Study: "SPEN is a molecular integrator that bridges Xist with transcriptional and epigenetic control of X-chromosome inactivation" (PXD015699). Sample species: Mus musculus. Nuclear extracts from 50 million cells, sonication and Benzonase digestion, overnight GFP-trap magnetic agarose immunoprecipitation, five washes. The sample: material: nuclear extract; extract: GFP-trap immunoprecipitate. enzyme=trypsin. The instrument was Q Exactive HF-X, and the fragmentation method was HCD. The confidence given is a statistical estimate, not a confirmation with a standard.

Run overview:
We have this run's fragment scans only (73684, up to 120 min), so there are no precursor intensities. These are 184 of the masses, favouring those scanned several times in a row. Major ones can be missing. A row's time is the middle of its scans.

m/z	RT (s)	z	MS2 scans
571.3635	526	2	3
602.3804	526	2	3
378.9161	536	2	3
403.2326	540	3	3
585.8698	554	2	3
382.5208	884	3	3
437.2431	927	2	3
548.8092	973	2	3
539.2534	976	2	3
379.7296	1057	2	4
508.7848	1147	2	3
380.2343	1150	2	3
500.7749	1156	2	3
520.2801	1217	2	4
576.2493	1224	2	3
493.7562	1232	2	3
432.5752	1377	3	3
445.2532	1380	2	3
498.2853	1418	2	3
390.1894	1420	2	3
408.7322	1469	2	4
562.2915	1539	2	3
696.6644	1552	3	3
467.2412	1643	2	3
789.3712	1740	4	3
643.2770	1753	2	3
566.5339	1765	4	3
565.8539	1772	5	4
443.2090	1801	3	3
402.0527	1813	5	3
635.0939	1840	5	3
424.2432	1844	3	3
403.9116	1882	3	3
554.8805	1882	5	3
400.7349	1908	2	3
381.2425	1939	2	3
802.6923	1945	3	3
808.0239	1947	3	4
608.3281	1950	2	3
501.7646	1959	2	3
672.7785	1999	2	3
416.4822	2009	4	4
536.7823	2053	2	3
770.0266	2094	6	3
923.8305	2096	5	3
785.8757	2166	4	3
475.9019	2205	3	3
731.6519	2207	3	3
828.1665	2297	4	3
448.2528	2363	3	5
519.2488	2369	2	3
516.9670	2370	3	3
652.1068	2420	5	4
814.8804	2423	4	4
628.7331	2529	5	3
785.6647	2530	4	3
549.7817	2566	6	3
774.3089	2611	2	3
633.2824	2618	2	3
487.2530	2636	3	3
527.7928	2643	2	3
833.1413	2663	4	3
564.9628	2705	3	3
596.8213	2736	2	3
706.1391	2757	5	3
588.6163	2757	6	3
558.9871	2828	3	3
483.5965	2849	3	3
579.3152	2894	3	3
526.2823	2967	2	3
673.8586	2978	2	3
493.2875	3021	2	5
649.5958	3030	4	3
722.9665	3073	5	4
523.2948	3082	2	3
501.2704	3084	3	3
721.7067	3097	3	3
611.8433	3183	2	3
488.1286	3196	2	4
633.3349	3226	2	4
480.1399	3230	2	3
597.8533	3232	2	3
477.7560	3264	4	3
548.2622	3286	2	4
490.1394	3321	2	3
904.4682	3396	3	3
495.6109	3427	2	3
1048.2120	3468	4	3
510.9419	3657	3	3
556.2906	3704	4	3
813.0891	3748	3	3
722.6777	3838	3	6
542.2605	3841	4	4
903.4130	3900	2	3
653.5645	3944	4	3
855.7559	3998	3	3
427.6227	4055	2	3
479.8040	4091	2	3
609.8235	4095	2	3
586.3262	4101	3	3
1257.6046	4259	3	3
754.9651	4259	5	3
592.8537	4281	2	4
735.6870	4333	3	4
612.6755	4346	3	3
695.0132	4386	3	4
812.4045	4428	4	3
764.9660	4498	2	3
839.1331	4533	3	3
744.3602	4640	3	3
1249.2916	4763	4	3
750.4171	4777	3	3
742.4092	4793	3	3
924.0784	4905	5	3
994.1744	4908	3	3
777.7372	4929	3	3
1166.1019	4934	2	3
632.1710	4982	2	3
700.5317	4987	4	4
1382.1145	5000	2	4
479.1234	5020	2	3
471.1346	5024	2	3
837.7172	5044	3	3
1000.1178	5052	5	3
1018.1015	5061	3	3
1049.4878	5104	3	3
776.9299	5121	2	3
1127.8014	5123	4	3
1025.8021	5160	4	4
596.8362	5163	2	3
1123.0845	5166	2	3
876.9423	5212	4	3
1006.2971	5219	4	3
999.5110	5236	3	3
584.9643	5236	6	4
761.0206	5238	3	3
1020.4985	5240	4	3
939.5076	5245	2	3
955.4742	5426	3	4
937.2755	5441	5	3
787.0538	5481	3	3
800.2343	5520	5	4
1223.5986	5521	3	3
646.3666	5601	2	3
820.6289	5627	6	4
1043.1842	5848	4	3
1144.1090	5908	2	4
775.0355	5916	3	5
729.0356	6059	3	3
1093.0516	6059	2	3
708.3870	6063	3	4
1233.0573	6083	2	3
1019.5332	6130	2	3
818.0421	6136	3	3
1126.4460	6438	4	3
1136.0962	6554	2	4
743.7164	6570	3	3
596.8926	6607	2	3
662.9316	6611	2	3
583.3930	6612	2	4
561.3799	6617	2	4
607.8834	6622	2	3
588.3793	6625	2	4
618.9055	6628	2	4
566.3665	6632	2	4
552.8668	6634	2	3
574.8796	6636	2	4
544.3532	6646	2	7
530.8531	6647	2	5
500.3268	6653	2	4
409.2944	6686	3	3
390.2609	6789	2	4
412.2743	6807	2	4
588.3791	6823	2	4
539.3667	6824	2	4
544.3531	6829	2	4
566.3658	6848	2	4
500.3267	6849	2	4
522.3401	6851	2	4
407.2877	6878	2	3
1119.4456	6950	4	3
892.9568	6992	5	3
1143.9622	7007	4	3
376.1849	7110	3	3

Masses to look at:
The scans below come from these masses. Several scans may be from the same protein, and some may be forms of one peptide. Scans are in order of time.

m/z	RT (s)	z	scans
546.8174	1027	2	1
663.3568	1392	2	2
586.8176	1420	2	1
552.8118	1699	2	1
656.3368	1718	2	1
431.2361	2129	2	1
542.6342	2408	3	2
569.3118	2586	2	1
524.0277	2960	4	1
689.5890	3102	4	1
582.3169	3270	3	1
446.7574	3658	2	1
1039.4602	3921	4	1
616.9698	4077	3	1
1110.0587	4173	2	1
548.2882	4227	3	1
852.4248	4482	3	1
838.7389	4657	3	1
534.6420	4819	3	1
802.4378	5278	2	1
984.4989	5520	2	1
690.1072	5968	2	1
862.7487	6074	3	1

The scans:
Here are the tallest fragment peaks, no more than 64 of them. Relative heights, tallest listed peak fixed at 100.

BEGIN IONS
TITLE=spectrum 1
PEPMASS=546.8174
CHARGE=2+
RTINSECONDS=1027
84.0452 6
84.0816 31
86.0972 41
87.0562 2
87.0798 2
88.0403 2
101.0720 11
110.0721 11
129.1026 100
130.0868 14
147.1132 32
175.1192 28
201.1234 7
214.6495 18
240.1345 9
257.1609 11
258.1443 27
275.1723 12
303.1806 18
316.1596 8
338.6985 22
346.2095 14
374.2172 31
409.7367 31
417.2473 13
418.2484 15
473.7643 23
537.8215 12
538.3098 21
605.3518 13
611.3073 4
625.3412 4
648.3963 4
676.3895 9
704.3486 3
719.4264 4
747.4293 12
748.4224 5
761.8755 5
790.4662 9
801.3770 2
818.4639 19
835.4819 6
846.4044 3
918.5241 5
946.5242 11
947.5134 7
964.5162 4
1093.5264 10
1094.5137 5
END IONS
Candidates, best first:
#1 RTPLHAAAQK	near certain, 99%
Peak assignments: y1 (147.1132); y2 (275.1723); y3 (346.2095); y4 (417.2473); y6 (625.3412); y8 (835.4819); y8++ (418.2484); b5 (605.3518); b5++ (303.1806); b6 (676.3895); b6++ (338.6985); b7 (747.4293); b7++ (374.2172); b8 (818.4639); b8++ (409.7367); b9 (946.5242); b9++ (473.7643); y1-H2O (129.1026); y1-NH3 (130.0868); y2-H2O (257.1609); y2-NH3 (258.1443); y9-H2O (918.5241); a6 (648.3963); a8 (790.4662); precursor-NH3++ (538.3098); imm(Q-NH3) (84.0452); imm(K-NH3) (84.0816); imm(L/I) (86.0972); imm(Q) (101.0720); imm(H) (110.0721)

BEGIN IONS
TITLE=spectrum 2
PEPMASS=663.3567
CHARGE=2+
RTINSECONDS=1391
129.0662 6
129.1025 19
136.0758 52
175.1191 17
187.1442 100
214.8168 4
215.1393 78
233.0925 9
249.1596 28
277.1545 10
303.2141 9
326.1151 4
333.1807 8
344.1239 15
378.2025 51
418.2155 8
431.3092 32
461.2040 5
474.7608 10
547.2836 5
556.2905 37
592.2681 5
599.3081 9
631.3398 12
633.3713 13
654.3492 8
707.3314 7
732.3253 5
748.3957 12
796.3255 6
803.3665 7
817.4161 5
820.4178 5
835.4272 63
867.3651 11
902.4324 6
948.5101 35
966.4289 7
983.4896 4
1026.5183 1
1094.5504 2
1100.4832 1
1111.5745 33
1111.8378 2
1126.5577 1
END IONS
Candidates, best first:
#1 TLYISDSDKRK	near certain, 99%
Peak assignments: y2 (303.2141); y3 (431.3092); y5 (633.3713); y6 (748.3957); y7 (835.4272); y7++ (418.2155); y8 (948.5101); y8++ (474.7608); y9 (1111.5745); y9++ (556.2905); b2 (215.1393); b3 (378.2025); y1-H2O (129.1025); y7-H2O (817.4161); y9-NH3 (1094.5504); y9-H2O++ (547.2836); a2 (187.1442); precursor-H2O++ (654.3492); internal LY-CO (249.1596); internal LY (277.1545); imm(Y) (136.0758)

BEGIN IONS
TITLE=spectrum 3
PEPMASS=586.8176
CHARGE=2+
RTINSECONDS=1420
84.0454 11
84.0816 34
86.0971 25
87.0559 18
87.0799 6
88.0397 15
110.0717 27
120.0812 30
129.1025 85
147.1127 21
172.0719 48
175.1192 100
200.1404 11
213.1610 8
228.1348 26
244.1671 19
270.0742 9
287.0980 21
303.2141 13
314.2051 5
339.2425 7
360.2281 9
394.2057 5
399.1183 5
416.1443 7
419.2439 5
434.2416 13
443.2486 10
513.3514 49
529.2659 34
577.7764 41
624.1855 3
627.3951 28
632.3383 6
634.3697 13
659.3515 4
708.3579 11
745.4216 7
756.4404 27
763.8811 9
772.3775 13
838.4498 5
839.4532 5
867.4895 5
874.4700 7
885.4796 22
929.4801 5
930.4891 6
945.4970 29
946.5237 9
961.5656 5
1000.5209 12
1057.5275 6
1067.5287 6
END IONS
Candidates, best first:
#1 VQAELEEARK	near certain, 99%
Peak assignments: y1 (147.1127); y2 (303.2141); y5 (632.3383); y6 (745.4216); y7 (874.4700); y8 (945.4970); b2 (228.1348); y1-H2O (129.1025); a2 (200.1404); imm(E-H2O) (84.0454); imm(K-NH3) (84.0816); imm(L/I) (86.0971)

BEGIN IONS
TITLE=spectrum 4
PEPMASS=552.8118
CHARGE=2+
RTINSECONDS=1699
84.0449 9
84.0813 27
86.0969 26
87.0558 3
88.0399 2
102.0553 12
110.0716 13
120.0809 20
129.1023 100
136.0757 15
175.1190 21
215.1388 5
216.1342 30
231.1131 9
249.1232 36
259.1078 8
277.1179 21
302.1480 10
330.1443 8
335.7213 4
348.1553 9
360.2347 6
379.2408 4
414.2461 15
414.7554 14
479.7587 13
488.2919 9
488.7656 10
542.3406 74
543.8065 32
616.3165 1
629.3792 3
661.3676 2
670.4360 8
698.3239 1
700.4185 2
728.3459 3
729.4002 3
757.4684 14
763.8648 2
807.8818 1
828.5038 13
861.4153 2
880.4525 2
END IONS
Candidates, best first:
#1 EFANLIRNK	likely, 65%
#2 something else	long shot, 35%
Peak assignments: y6 (757.4684); y6++ (379.2408); y7 (828.5038); y7++ (414.7554); y8++ (488.2919); b2 (277.1179); b3 (348.1553); b8++ (479.7587); y1-H2O (129.1023); b2-H2O (259.1078); b3-H2O (330.1443); a1 (102.0553); a2 (249.1232); precursor-H2O++ (543.8065); imm(E-H2O) (84.0449); imm(K-NH3) (84.0813); imm(L/I) (86.0969); imm(N) (87.0558); imm(F) (120.0809)

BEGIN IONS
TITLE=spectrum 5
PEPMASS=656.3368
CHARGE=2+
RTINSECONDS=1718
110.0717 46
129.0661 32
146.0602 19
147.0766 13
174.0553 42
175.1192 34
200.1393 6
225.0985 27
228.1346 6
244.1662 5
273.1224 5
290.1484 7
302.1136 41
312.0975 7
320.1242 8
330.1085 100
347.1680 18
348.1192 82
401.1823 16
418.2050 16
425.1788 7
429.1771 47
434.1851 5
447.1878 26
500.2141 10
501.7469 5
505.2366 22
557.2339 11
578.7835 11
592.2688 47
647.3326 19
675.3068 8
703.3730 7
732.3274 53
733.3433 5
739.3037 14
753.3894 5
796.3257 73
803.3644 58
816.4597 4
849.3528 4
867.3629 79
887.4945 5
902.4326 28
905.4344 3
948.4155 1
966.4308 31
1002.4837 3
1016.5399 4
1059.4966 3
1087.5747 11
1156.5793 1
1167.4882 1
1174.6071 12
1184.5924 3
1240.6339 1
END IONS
Candidates, best first:
#1 HSAEAIALEQSR	near certain, 99%
Peak assignments: y1 (175.1192); y6 (703.3730); y7 (816.4597); y8 (887.4945); y9 (1016.5399); y10 (1087.5747); y11 (1174.6071); b2 (225.0985); b4 (425.1788); precursor-H2O++ (647.3326); imm(H) (110.0717)

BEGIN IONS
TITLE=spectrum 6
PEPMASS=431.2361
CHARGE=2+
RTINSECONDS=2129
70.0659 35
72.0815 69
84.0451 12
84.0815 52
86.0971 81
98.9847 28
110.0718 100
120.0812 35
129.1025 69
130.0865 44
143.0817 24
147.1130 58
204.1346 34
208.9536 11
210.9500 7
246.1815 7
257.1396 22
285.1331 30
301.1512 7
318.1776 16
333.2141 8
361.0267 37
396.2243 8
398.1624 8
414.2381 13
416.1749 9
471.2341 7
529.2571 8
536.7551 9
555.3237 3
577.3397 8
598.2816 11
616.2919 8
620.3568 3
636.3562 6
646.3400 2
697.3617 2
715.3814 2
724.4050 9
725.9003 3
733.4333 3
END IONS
Candidates, best first:
#1 HFMLSVK	near certain, 99%
Peak assignments: y1 (147.1130); y2 (246.1815); y3 (333.2141); y5 (577.3397); y6 (724.4050); b2 (285.1331); b3 (416.1749); b4 (529.2571); b5 (616.2919); y1-H2O (129.1025); y1-NH3 (130.0865); b3-H2O (398.1624); b5-H2O (598.2816); a2 (257.1396); imm(V) (72.0815); imm(K-NH3) (84.0815); imm(L/I) (86.0971); imm(H) (110.0718); imm(F) (120.0812)

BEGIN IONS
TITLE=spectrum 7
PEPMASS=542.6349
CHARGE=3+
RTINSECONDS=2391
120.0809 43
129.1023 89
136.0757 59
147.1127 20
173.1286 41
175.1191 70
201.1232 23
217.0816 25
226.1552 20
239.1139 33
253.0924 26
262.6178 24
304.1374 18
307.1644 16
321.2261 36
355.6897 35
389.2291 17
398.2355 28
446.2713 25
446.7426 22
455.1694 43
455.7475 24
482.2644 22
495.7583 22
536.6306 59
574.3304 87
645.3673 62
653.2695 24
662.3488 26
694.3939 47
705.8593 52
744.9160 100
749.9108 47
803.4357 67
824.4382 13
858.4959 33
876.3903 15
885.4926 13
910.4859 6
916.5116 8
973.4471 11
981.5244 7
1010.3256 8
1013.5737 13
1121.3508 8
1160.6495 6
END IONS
Candidates, best first:
#1 VGLDDLPLTAVPPYR	likely, 70%
#2 something else	long shot, 30%
Peak assignments: y1 (175.1191); y7 (803.4357); y8 (916.5116); y9 (1013.5737); a2 (129.1023); precursor-H2O+++ (536.6306); imm(Y) (136.0757)

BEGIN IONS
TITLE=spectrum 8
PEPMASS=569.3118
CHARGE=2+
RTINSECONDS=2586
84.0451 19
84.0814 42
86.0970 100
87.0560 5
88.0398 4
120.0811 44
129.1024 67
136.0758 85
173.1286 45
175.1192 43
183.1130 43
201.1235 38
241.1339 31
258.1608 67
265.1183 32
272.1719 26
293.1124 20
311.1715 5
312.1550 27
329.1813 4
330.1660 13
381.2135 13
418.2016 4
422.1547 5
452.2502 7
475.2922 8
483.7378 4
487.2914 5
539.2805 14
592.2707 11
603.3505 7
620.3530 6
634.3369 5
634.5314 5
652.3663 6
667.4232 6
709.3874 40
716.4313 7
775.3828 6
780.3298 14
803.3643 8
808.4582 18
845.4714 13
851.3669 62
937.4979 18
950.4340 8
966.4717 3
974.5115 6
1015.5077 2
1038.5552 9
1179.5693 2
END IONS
Candidates, best first:
#1 VTEVGLSAYAK	near certain, 99%
Peak assignments: y3 (381.2135); y4 (452.2502); y5 (539.2805); y6 (652.3663); y7 (709.3874); y8 (808.4582); y9 (937.4979); y10 (1038.5552); b2 (201.1235); b3 (330.1660); y1-H2O (129.1024); b2-H2O (183.1130); b3-H2O (312.1550); a2 (173.1286); internal GLSA (329.1813); imm(E-H2O) (84.0451); imm(K-NH3) (84.0814); imm(L/I) (86.0970); imm(Y) (136.0758)

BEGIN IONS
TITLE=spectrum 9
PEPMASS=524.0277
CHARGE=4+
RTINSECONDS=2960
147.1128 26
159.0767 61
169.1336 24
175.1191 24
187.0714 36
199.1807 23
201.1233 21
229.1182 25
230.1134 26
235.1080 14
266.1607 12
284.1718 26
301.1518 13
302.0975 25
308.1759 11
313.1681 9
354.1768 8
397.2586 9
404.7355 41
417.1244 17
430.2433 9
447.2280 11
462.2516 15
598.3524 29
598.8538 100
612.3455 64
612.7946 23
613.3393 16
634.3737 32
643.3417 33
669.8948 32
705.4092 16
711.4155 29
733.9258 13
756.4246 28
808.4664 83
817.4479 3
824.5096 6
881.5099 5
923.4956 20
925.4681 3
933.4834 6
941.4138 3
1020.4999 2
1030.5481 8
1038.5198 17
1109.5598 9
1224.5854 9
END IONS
Candidates, best first:
#1 VDKQTALLDADDPVSQLHK	near certain, 99%
Peak assignments: y1 (147.1128); y2 (284.1718); y3 (397.2586); y5 (612.3455); y6 (711.4155); y7 (808.4664); y7++ (404.7355); y8 (923.4956); y8++ (462.2516); y9 (1038.5198); y10 (1109.5598); y11 (1224.5854); y11++ (612.7946); b6 (643.3417); b7 (756.4246); y2-H2O (266.1607); b6-H2O++ (313.1681); internal DA-CO (159.0767); internal DA (187.0714); internal LD-CO (201.1233); internal LD (229.1182); internal QT (230.1134); internal QTA (301.1518); internal DAD (302.0975); internal DADD (417.1244)

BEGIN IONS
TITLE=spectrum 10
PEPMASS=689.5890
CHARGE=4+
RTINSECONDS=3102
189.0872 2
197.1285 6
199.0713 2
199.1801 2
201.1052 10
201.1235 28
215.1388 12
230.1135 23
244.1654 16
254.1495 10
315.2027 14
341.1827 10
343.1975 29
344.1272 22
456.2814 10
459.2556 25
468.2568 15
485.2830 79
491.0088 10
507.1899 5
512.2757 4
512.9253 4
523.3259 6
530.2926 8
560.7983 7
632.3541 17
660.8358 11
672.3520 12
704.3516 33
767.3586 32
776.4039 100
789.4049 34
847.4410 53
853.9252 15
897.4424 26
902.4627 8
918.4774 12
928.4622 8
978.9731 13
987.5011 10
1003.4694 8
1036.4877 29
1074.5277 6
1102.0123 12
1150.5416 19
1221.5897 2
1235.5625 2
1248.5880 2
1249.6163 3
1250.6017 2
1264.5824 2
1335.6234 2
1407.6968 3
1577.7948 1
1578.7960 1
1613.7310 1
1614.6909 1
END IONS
Candidates, best first:
#1 ITGALPMDYSEGLSAEERPAHAPSAGK	near certain, 99%
Peak assignments: y5 (459.2556); y6 (530.2926); y11++ (560.7983); y12 (1249.6163); y13++ (660.8358); y14 (1407.6968); y14++ (704.3516); y16 (1577.7948); y16++ (789.4049); y17++ (853.9252); y18++ (897.4424); y19++ (978.9731); y20++ (1036.4877); y21++ (1102.0123); y22++ (1150.5416); y22+++ (767.3586); b2 (215.1388); b4 (343.1975); b5 (456.2814); b12 (1235.5625); b2-H2O (197.1285); b3-H2O (254.1495); a3 (244.1654); a4 (315.2027); internal LS (201.1235); internal TGA (230.1135); internal PMD (344.1272); internal PMDY (507.1899); y16 isotope (1578.7960)

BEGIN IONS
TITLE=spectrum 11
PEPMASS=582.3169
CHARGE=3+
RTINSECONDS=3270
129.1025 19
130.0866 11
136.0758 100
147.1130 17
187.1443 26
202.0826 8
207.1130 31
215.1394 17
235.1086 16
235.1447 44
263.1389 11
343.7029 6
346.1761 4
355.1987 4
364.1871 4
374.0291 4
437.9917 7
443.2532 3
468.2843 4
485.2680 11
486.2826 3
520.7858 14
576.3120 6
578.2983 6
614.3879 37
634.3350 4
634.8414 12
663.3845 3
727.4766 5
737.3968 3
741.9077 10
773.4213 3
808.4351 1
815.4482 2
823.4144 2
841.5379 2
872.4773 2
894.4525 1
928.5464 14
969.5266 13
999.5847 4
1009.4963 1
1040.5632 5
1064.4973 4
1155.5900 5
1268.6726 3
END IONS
Candidates, best first:
#1 KNDEMKAMDVLPILK	toss-up, 45%
#2 something else	toss-up, 55%
Peak assignments: y1 (147.1130); y3++ (187.1443); y8 (928.5464); y9 (999.5847); y1-H2O (129.1025); y1-NH3 (130.0866); b4-H2O++ (235.1086); precursor-H2O+++ (576.3120)

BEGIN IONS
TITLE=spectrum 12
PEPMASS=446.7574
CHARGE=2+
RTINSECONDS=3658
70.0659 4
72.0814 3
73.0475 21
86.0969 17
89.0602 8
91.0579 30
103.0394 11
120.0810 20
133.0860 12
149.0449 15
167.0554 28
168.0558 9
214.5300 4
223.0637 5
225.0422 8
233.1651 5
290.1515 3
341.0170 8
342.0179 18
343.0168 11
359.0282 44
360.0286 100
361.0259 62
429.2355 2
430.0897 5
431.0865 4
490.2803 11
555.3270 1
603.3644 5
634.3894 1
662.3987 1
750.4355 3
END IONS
Candidates, best first:
#1 AAFLLAMR	very likely, 90%
Peak assignments: y4 (490.2803); y5 (603.3644); y6 (750.4355); b3 (290.1515); imm(L/I) (86.0969); imm(F) (120.0810)

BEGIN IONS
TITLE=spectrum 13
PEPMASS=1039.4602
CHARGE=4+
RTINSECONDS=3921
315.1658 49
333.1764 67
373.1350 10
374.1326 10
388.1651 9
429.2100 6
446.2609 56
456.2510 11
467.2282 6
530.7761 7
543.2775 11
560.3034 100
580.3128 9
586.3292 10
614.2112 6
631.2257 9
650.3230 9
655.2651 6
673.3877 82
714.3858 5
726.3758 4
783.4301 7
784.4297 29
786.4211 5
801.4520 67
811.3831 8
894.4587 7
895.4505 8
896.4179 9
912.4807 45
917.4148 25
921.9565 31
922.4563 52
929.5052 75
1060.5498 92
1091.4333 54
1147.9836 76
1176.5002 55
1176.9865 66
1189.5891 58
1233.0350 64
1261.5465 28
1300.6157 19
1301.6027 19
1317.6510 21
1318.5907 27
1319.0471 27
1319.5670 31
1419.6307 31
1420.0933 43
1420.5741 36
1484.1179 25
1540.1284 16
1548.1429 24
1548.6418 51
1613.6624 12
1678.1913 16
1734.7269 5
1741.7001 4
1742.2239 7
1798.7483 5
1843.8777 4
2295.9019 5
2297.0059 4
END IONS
Candidates, best first: no reliable match

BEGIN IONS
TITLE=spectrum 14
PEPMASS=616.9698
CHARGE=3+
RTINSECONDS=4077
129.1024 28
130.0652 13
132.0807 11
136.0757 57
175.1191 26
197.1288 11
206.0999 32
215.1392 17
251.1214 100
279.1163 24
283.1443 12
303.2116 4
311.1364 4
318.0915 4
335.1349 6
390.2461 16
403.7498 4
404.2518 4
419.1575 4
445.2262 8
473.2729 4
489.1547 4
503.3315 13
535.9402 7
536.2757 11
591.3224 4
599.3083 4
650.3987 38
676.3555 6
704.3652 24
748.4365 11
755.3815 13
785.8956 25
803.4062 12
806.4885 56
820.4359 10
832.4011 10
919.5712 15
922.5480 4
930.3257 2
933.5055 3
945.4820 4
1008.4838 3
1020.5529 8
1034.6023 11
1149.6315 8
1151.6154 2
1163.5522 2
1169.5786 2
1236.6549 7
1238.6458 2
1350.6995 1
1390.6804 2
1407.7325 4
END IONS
Candidates, best first:
#1 MFYGNSDDIGVFLSKR	near certain, 99%
Peak assignments: y1 (175.1191); y2 (303.2116); y3 (390.2461); y4 (503.3315); y5 (650.3987); y7 (806.4885); y7++ (403.7498); y8 (919.5712); y9 (1034.6023); y10 (1149.6315); y11 (1236.6549); y12 (1350.6995); y13 (1407.7325); y13++ (704.3652); y14++ (785.8956); b2 (279.1163); b8 (930.3257); y13-NH3 (1390.6804); a2 (251.1214); internal FY-CO (283.1443); internal FY (311.1364); internal SDD (318.0915); internal YGN (335.1349); imm(Y) (136.0757)

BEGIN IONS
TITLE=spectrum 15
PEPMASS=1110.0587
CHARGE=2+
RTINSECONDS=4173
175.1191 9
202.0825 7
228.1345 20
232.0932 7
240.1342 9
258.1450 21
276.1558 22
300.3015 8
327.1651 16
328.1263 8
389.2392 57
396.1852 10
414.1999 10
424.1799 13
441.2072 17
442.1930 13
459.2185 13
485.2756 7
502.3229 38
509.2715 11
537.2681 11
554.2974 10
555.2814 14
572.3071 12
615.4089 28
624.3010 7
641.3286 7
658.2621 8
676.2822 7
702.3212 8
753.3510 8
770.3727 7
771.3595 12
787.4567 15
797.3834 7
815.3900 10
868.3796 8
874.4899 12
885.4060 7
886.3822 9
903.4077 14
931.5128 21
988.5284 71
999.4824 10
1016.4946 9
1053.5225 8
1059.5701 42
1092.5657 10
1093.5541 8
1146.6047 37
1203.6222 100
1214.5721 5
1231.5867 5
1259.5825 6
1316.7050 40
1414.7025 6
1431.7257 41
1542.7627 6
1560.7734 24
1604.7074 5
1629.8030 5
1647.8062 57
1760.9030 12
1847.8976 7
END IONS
Candidates, best first:
#1 LNSGSLSEDLGSAGGSGDIILEK	near certain, 99%
Peak assignments: y2 (276.1558); y3 (389.2392); y4 (502.3229); y5 (615.4089); y7 (787.4567); y8 (874.4899); y9 (931.5128); y10 (988.5284); y11 (1059.5701); y12 (1146.6047); y13 (1203.6222); y14 (1316.7050); y15 (1431.7257); y16 (1560.7734); y17 (1647.8062); y18 (1760.9030); y22++ (1053.5225); b2 (228.1345); b5 (459.2185); b6 (572.3071); b9 (903.4077); b10 (1016.4946); b13 (1231.5867); b18 (1604.7074); y2-H2O (258.1450); y15-NH3 (1414.7025); y16-H2O (1542.7627); y17-H2O (1629.8030); b5-H2O (441.2072); b5-NH3 (442.1930); b6-H2O (554.2974); b6-NH3 (555.2814); b7-H2O (641.3286); b8-H2O (770.3727); b8-NH3 (771.3595); b9-H2O (885.4060); b9-NH3 (886.3822); b13-NH3 (1214.5721); internal NS (202.0825); internal SGS (232.0932)

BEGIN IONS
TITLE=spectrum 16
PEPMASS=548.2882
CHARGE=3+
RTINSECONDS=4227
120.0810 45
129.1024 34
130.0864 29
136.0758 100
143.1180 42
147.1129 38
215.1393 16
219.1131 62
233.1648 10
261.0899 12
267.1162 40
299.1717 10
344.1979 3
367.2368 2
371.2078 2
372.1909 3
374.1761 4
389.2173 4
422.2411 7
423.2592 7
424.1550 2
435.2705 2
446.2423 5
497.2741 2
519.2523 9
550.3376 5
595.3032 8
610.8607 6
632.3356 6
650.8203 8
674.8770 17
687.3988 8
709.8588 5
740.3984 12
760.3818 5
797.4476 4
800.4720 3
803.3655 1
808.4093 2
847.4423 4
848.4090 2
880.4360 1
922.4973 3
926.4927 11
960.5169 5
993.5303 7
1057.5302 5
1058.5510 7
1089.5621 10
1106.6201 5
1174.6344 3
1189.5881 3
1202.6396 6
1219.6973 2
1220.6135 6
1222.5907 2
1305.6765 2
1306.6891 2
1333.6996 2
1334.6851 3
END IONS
Candidates, best first:
#1 YMELLALRDDYIK	near certain, 99%
Peak assignments: y1 (147.1129); y3 (423.2592); y7 (922.4973); y8 (993.5303); y8++ (497.2741); y9 (1106.6201); y10 (1219.6973); y11++ (674.8770); y12++ (740.3984); b3 (424.1550); b10 (1220.6135); y1-H2O (129.1024); y1-NH3 (130.0864); a2 (267.1162); internal ME (261.0899); internal MEL (374.1761); imm(Y) (136.0758)
Probable co-eluting peptide: GLQFLLTTQMEELHKFQK (4+, m/z 548.54): b3 (299.1717); y3 (422.2411); b4 (446.2423); y4 (550.3376); y6 (800.4720)

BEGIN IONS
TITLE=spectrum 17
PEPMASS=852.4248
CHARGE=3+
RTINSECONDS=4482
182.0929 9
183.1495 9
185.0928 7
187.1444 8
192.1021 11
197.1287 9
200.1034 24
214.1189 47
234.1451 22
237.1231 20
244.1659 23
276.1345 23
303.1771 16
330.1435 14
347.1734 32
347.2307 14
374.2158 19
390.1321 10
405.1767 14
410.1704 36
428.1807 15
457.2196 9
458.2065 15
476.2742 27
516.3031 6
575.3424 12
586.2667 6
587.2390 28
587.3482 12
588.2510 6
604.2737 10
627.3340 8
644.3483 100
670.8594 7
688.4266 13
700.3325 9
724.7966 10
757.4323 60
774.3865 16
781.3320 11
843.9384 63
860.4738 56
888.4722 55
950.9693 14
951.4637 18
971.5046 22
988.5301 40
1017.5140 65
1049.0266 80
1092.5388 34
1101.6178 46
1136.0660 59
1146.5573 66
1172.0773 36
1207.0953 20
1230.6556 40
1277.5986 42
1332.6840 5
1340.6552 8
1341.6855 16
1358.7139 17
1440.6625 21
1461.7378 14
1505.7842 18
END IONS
Candidates, best first:
#1 AAAASSPVLLLLGEEDEDEEGAGRR	very likely, 90%
Peak assignments: y5 (516.3031); y7 (774.3865); y13++ (724.7966); y14++ (781.3320); y17++ (950.9693); y19++ (1049.0266); y20++ (1092.5388); y21++ (1136.0660); y23++ (1207.0953); b3 (214.1189); y6-H2O (627.3340); y17++ isotope (951.4637)
Probable co-eluting peptide: QAFQELQGDLVELSK (2+, m/z 852.94): b2 (200.1034); y2 (234.1451); b3 (347.1734); y3 (347.2307); y4 (476.2742); y5 (575.3424); b5 (604.2737); y6 (688.4266); y8 (860.4738); y9 (988.5301); y10 (1101.6178); y11 (1230.6556); y12 (1358.7139); y13 (1505.7842)

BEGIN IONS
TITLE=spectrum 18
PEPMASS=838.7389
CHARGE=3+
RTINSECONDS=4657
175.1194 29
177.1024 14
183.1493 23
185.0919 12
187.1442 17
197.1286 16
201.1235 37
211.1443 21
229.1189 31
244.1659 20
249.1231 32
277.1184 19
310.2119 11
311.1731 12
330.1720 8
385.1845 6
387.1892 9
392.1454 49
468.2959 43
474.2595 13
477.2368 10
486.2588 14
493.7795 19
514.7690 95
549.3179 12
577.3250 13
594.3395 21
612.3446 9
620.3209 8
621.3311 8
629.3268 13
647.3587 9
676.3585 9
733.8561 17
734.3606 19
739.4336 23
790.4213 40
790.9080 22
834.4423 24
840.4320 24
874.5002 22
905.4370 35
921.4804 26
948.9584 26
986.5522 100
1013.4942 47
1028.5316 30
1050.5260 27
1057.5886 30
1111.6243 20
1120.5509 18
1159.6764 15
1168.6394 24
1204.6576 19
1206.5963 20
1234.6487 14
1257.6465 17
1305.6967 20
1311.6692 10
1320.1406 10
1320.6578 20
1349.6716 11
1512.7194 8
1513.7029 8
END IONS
Candidates, best first:
#1 FEDILSPAEYDALESPSEAFRK	very likely, 90%
Peak assignments: y7 (834.4423); y8 (921.4804); y9 (1050.5260); y11 (1234.6487); y12 (1349.6716); y13 (1512.7194); y16++ (905.4370); y17++ (948.9584); b2 (277.1184); b3 (392.1454); a2 (249.1231)
Probable co-eluting peptide: VETGVLKPGMVVTFAPVNVTTEVK (3+, m/z 839.14): b2 (229.1189); b4 (387.1892); b5 (486.2588); y9 (986.5522); y10 (1057.5886); b11 (1111.6243); y11 (1204.6576)

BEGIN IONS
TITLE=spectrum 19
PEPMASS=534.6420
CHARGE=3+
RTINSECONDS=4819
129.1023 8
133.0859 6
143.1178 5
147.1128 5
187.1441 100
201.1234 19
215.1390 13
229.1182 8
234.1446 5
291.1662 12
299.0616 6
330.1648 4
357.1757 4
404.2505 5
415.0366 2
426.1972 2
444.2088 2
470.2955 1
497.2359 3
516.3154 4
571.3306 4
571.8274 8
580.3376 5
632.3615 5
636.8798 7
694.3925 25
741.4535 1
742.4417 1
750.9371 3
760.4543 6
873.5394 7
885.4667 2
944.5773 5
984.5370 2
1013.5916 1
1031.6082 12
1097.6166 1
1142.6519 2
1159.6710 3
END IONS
Candidates, best first:
#1 TLDLQSALKEVIGSK	near certain, 99%
Peak assignments: y1 (147.1128); y2 (234.1446); y3 (291.1662); y4 (404.2505); y6 (632.3615); y7 (760.4543); y8 (873.5394); y9 (944.5773); y10 (1031.6082); y11 (1159.6710); y11++ (580.3376); y12++ (636.8798); y13++ (694.3925); y14++ (750.9371); b2 (215.1390); b3 (330.1648); y1-H2O (129.1023); y7-H2O (742.4417); y10-H2O (1013.5916); y11-NH3 (1142.6519); y11-H2O++ (571.3306); y11-NH3++ (571.8274); a2 (187.1441); internal LD-CO (201.1234); internal LD (229.1182); internal DLQ (357.1757); internal DLQS (444.2088); internal LKEV (470.2955)

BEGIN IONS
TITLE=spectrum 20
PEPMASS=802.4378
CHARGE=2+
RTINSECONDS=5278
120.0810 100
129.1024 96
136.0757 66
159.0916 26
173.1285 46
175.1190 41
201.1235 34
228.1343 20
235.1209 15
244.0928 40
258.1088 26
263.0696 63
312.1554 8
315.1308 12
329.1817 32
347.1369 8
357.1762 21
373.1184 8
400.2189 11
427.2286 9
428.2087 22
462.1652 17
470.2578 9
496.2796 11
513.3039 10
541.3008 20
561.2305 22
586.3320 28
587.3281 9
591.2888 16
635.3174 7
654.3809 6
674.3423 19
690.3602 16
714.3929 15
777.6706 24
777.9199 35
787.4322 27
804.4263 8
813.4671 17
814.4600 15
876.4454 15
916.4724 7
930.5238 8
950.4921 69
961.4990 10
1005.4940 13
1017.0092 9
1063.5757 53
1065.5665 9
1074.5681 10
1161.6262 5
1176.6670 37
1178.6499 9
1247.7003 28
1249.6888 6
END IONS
Candidates, best first:
#1 AGDIALLYLQEIER	near certain, 99%
Peak assignments: y1 (175.1190); y5 (674.3423); y6 (787.4322); y7 (950.4921); y8 (1063.5757); y9 (1176.6670); y10 (1247.7003); b3 (244.0928); b4 (357.1762); b5 (428.2087); b6 (541.3008); b7 (654.3809); b9 (930.5238); y3-NH3 (400.2189); a4 (329.1817); a6 (513.3039); imm(Y) (136.0757)

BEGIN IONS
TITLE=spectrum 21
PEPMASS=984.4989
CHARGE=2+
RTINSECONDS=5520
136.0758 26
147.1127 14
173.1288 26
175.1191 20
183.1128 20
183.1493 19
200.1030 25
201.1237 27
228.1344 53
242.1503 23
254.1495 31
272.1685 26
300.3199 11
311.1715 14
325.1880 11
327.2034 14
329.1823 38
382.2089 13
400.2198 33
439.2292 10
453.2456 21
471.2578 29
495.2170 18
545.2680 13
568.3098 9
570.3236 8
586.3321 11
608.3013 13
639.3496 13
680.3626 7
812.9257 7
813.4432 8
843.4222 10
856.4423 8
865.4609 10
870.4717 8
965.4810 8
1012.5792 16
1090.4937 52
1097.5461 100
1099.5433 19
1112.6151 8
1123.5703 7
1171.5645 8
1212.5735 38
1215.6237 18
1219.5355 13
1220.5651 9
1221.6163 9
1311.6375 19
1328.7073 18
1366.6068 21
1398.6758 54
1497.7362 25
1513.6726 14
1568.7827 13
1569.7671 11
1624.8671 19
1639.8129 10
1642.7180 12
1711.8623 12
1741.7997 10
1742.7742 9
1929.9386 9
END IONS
Candidates, best first:
#1 SIQAAVSVDPFYEMLAAR	near certain, 99%
Peak assignments: y1 (175.1191); y9 (1097.5461); y10 (1212.5735); y11 (1311.6375); y12 (1398.6758); y13 (1497.7362); y14 (1568.7827); y15 (1639.8129); b2 (201.1237); b3 (329.1823); b4 (400.2198); b5 (471.2578); b6 (570.3236); b2-H2O (183.1128); b3-H2O (311.1715); b4-H2O (382.2089); b5-H2O (453.2456); b7-H2O (639.3496); a2 (173.1288); internal QA (200.1030); internal IQ (242.1503); imm(Y) (136.0758)
Probable co-eluting peptide: VQVEFFEPFWDSGEPR (2+, m/z 984.96): b2 (228.1344); b3 (327.2034); y5 (545.2680); y9 (1090.4937); y10 (1219.5355); y11 (1366.6068); y12 (1513.6726); y13 (1642.7180)

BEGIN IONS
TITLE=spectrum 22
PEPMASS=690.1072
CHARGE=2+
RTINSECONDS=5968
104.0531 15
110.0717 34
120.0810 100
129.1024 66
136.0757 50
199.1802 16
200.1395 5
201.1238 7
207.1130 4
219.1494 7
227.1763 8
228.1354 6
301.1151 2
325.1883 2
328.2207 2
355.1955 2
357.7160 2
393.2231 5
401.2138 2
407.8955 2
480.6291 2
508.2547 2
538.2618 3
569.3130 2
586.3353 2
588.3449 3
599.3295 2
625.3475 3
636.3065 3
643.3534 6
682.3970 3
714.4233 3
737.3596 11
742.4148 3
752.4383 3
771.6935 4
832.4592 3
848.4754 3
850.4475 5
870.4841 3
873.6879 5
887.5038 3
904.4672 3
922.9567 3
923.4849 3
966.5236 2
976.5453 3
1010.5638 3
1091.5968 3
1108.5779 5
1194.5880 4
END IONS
Candidates, best first: unidentified
A peptide near this m/z would explain some peaks: LITLADHICQIITQDFAR (3+, m/z 691.04): b2 (227.1763); b3 (328.2207); y3 (393.2231); y4 (508.2547); y5 (636.3065); y6 (737.3596); y7 (850.4475); b10 (1108.5779); y10 (1194.5880)

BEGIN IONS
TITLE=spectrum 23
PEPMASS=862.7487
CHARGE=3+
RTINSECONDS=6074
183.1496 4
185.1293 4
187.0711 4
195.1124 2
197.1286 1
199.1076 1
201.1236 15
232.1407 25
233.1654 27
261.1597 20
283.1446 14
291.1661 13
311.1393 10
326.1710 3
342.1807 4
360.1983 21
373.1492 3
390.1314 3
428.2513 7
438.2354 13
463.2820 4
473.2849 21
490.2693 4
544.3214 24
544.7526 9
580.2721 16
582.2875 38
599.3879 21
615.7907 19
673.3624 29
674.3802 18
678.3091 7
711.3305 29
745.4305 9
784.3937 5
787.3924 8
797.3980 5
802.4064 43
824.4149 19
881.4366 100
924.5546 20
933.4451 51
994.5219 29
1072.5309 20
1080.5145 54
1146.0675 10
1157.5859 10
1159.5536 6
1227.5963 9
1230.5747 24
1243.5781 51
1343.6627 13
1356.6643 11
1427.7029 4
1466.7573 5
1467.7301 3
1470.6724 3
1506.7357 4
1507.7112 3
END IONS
Candidates, best first:
#1 SISDKQQWDAAIYFMEEALQGR	near certain, 99%
Peak assignments: y2 (232.1407); y3 (360.1983); y4 (473.2849); y5 (544.3214); y6 (673.3624); y7 (802.4064); y8 (933.4451); y9 (1080.5145); y10 (1243.5781); y11 (1356.6643); y12 (1427.7029); b2 (201.1236); b7 (787.3924); b9++ (544.7526); b10++ (580.2721); b11 (1230.5747); b11++ (615.7907); b12 (1343.6627); b13 (1506.7357); y7-H2O (784.3937); internal DA (187.0711); internal YF-CO (283.1446); internal YF (311.1393); internal WDA (373.1492); internal MEE (390.1314)
Probable co-eluting peptide: ALKDFVASIDATYAKQYEEFYIGLEGSFGSK (4+, m/z 862.68): b2 (185.1293); y3 (291.1661); b4 (428.2513); y4 (438.2354); y6 (582.2875); y7 (711.3305); y8 (824.4149); y9 (881.4366); y10 (994.5219); y11 (1157.5859); b14 (1466.7573)

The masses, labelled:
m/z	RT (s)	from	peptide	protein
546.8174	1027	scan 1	RTPLHAAAQK	Ehmt2
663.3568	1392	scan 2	TLYISDSDKRK	Rbpj
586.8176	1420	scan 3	VQAELEEARK	Lmnb2
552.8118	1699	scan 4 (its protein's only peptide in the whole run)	EFANLIRNK (uncertain)	Tmcc3, if the peptide is right (rests on one peptide)
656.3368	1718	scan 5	HSAEAIALEQSR	Ehmt2
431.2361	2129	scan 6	HFMLSVK	Rbpj
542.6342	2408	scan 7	VGLDDLPLTAVPPYR (uncertain)	Ttc7b, if the peptide is right
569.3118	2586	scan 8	VTEVGLSAYAK	Znf106
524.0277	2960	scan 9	VDKQTALLDADDPVSQLHK	Rbpj
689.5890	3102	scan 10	ITGALPMDYSEGLSAEERPAHAPSAGK	Rbpj
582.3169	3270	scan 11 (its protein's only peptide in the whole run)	KNDEMKAMDVLPILK (only a guess)	Trio, if the peptide is right (rests on one peptide)
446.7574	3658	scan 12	AAFLLAMR	Cul7
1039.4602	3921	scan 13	unassigned	-
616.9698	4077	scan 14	MFYGNSDDIGVFLSKR	Rbpj
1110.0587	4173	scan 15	LNSGSLSEDLGSAGGSGDIILEK	Ehmt2
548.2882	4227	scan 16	YMELLALRDDYIK	Mtm1
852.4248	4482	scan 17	AAAASSPVLLLLGEEDEDEEGAGRR	Znf704
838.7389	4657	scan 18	FEDILSPAEYDALESPSEAFRK	Polr1e
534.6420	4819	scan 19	TLDLQSALKEVIGSK	Znf106
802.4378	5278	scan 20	AGDIALLYLQEIER	Ttc7b
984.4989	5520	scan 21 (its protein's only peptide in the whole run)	SIQAAVSVDPFYEMLAAR	Cyth2 (rests on one peptide)
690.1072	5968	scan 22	unassigned	-
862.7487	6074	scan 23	SISDKQQWDAAIYFMEEALQGR	Opa1

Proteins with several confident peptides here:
- Scans 1, 5 and 15: 3 peptides of Histone-lysine N-methyltransferase EHMT2 (Ehmt2, Q9Z148). These scans cover residues 283-305, 739-748 and 1230-1241 of its 1263 residues.
- Scans 2, 6, 9, 10 and 14: 5 peptides of Recombining binding protein suppressor of hairless (Rbpj, P31266). These scans cover residues 21-47, 153-186 and 293-311 of its 526 residues.
- Scans 8 and 19: 2 peptides of Zinc finger protein 106 (Znf106, O88466). These scans cover residues 50-60 and 376-390 of its 1888 residues.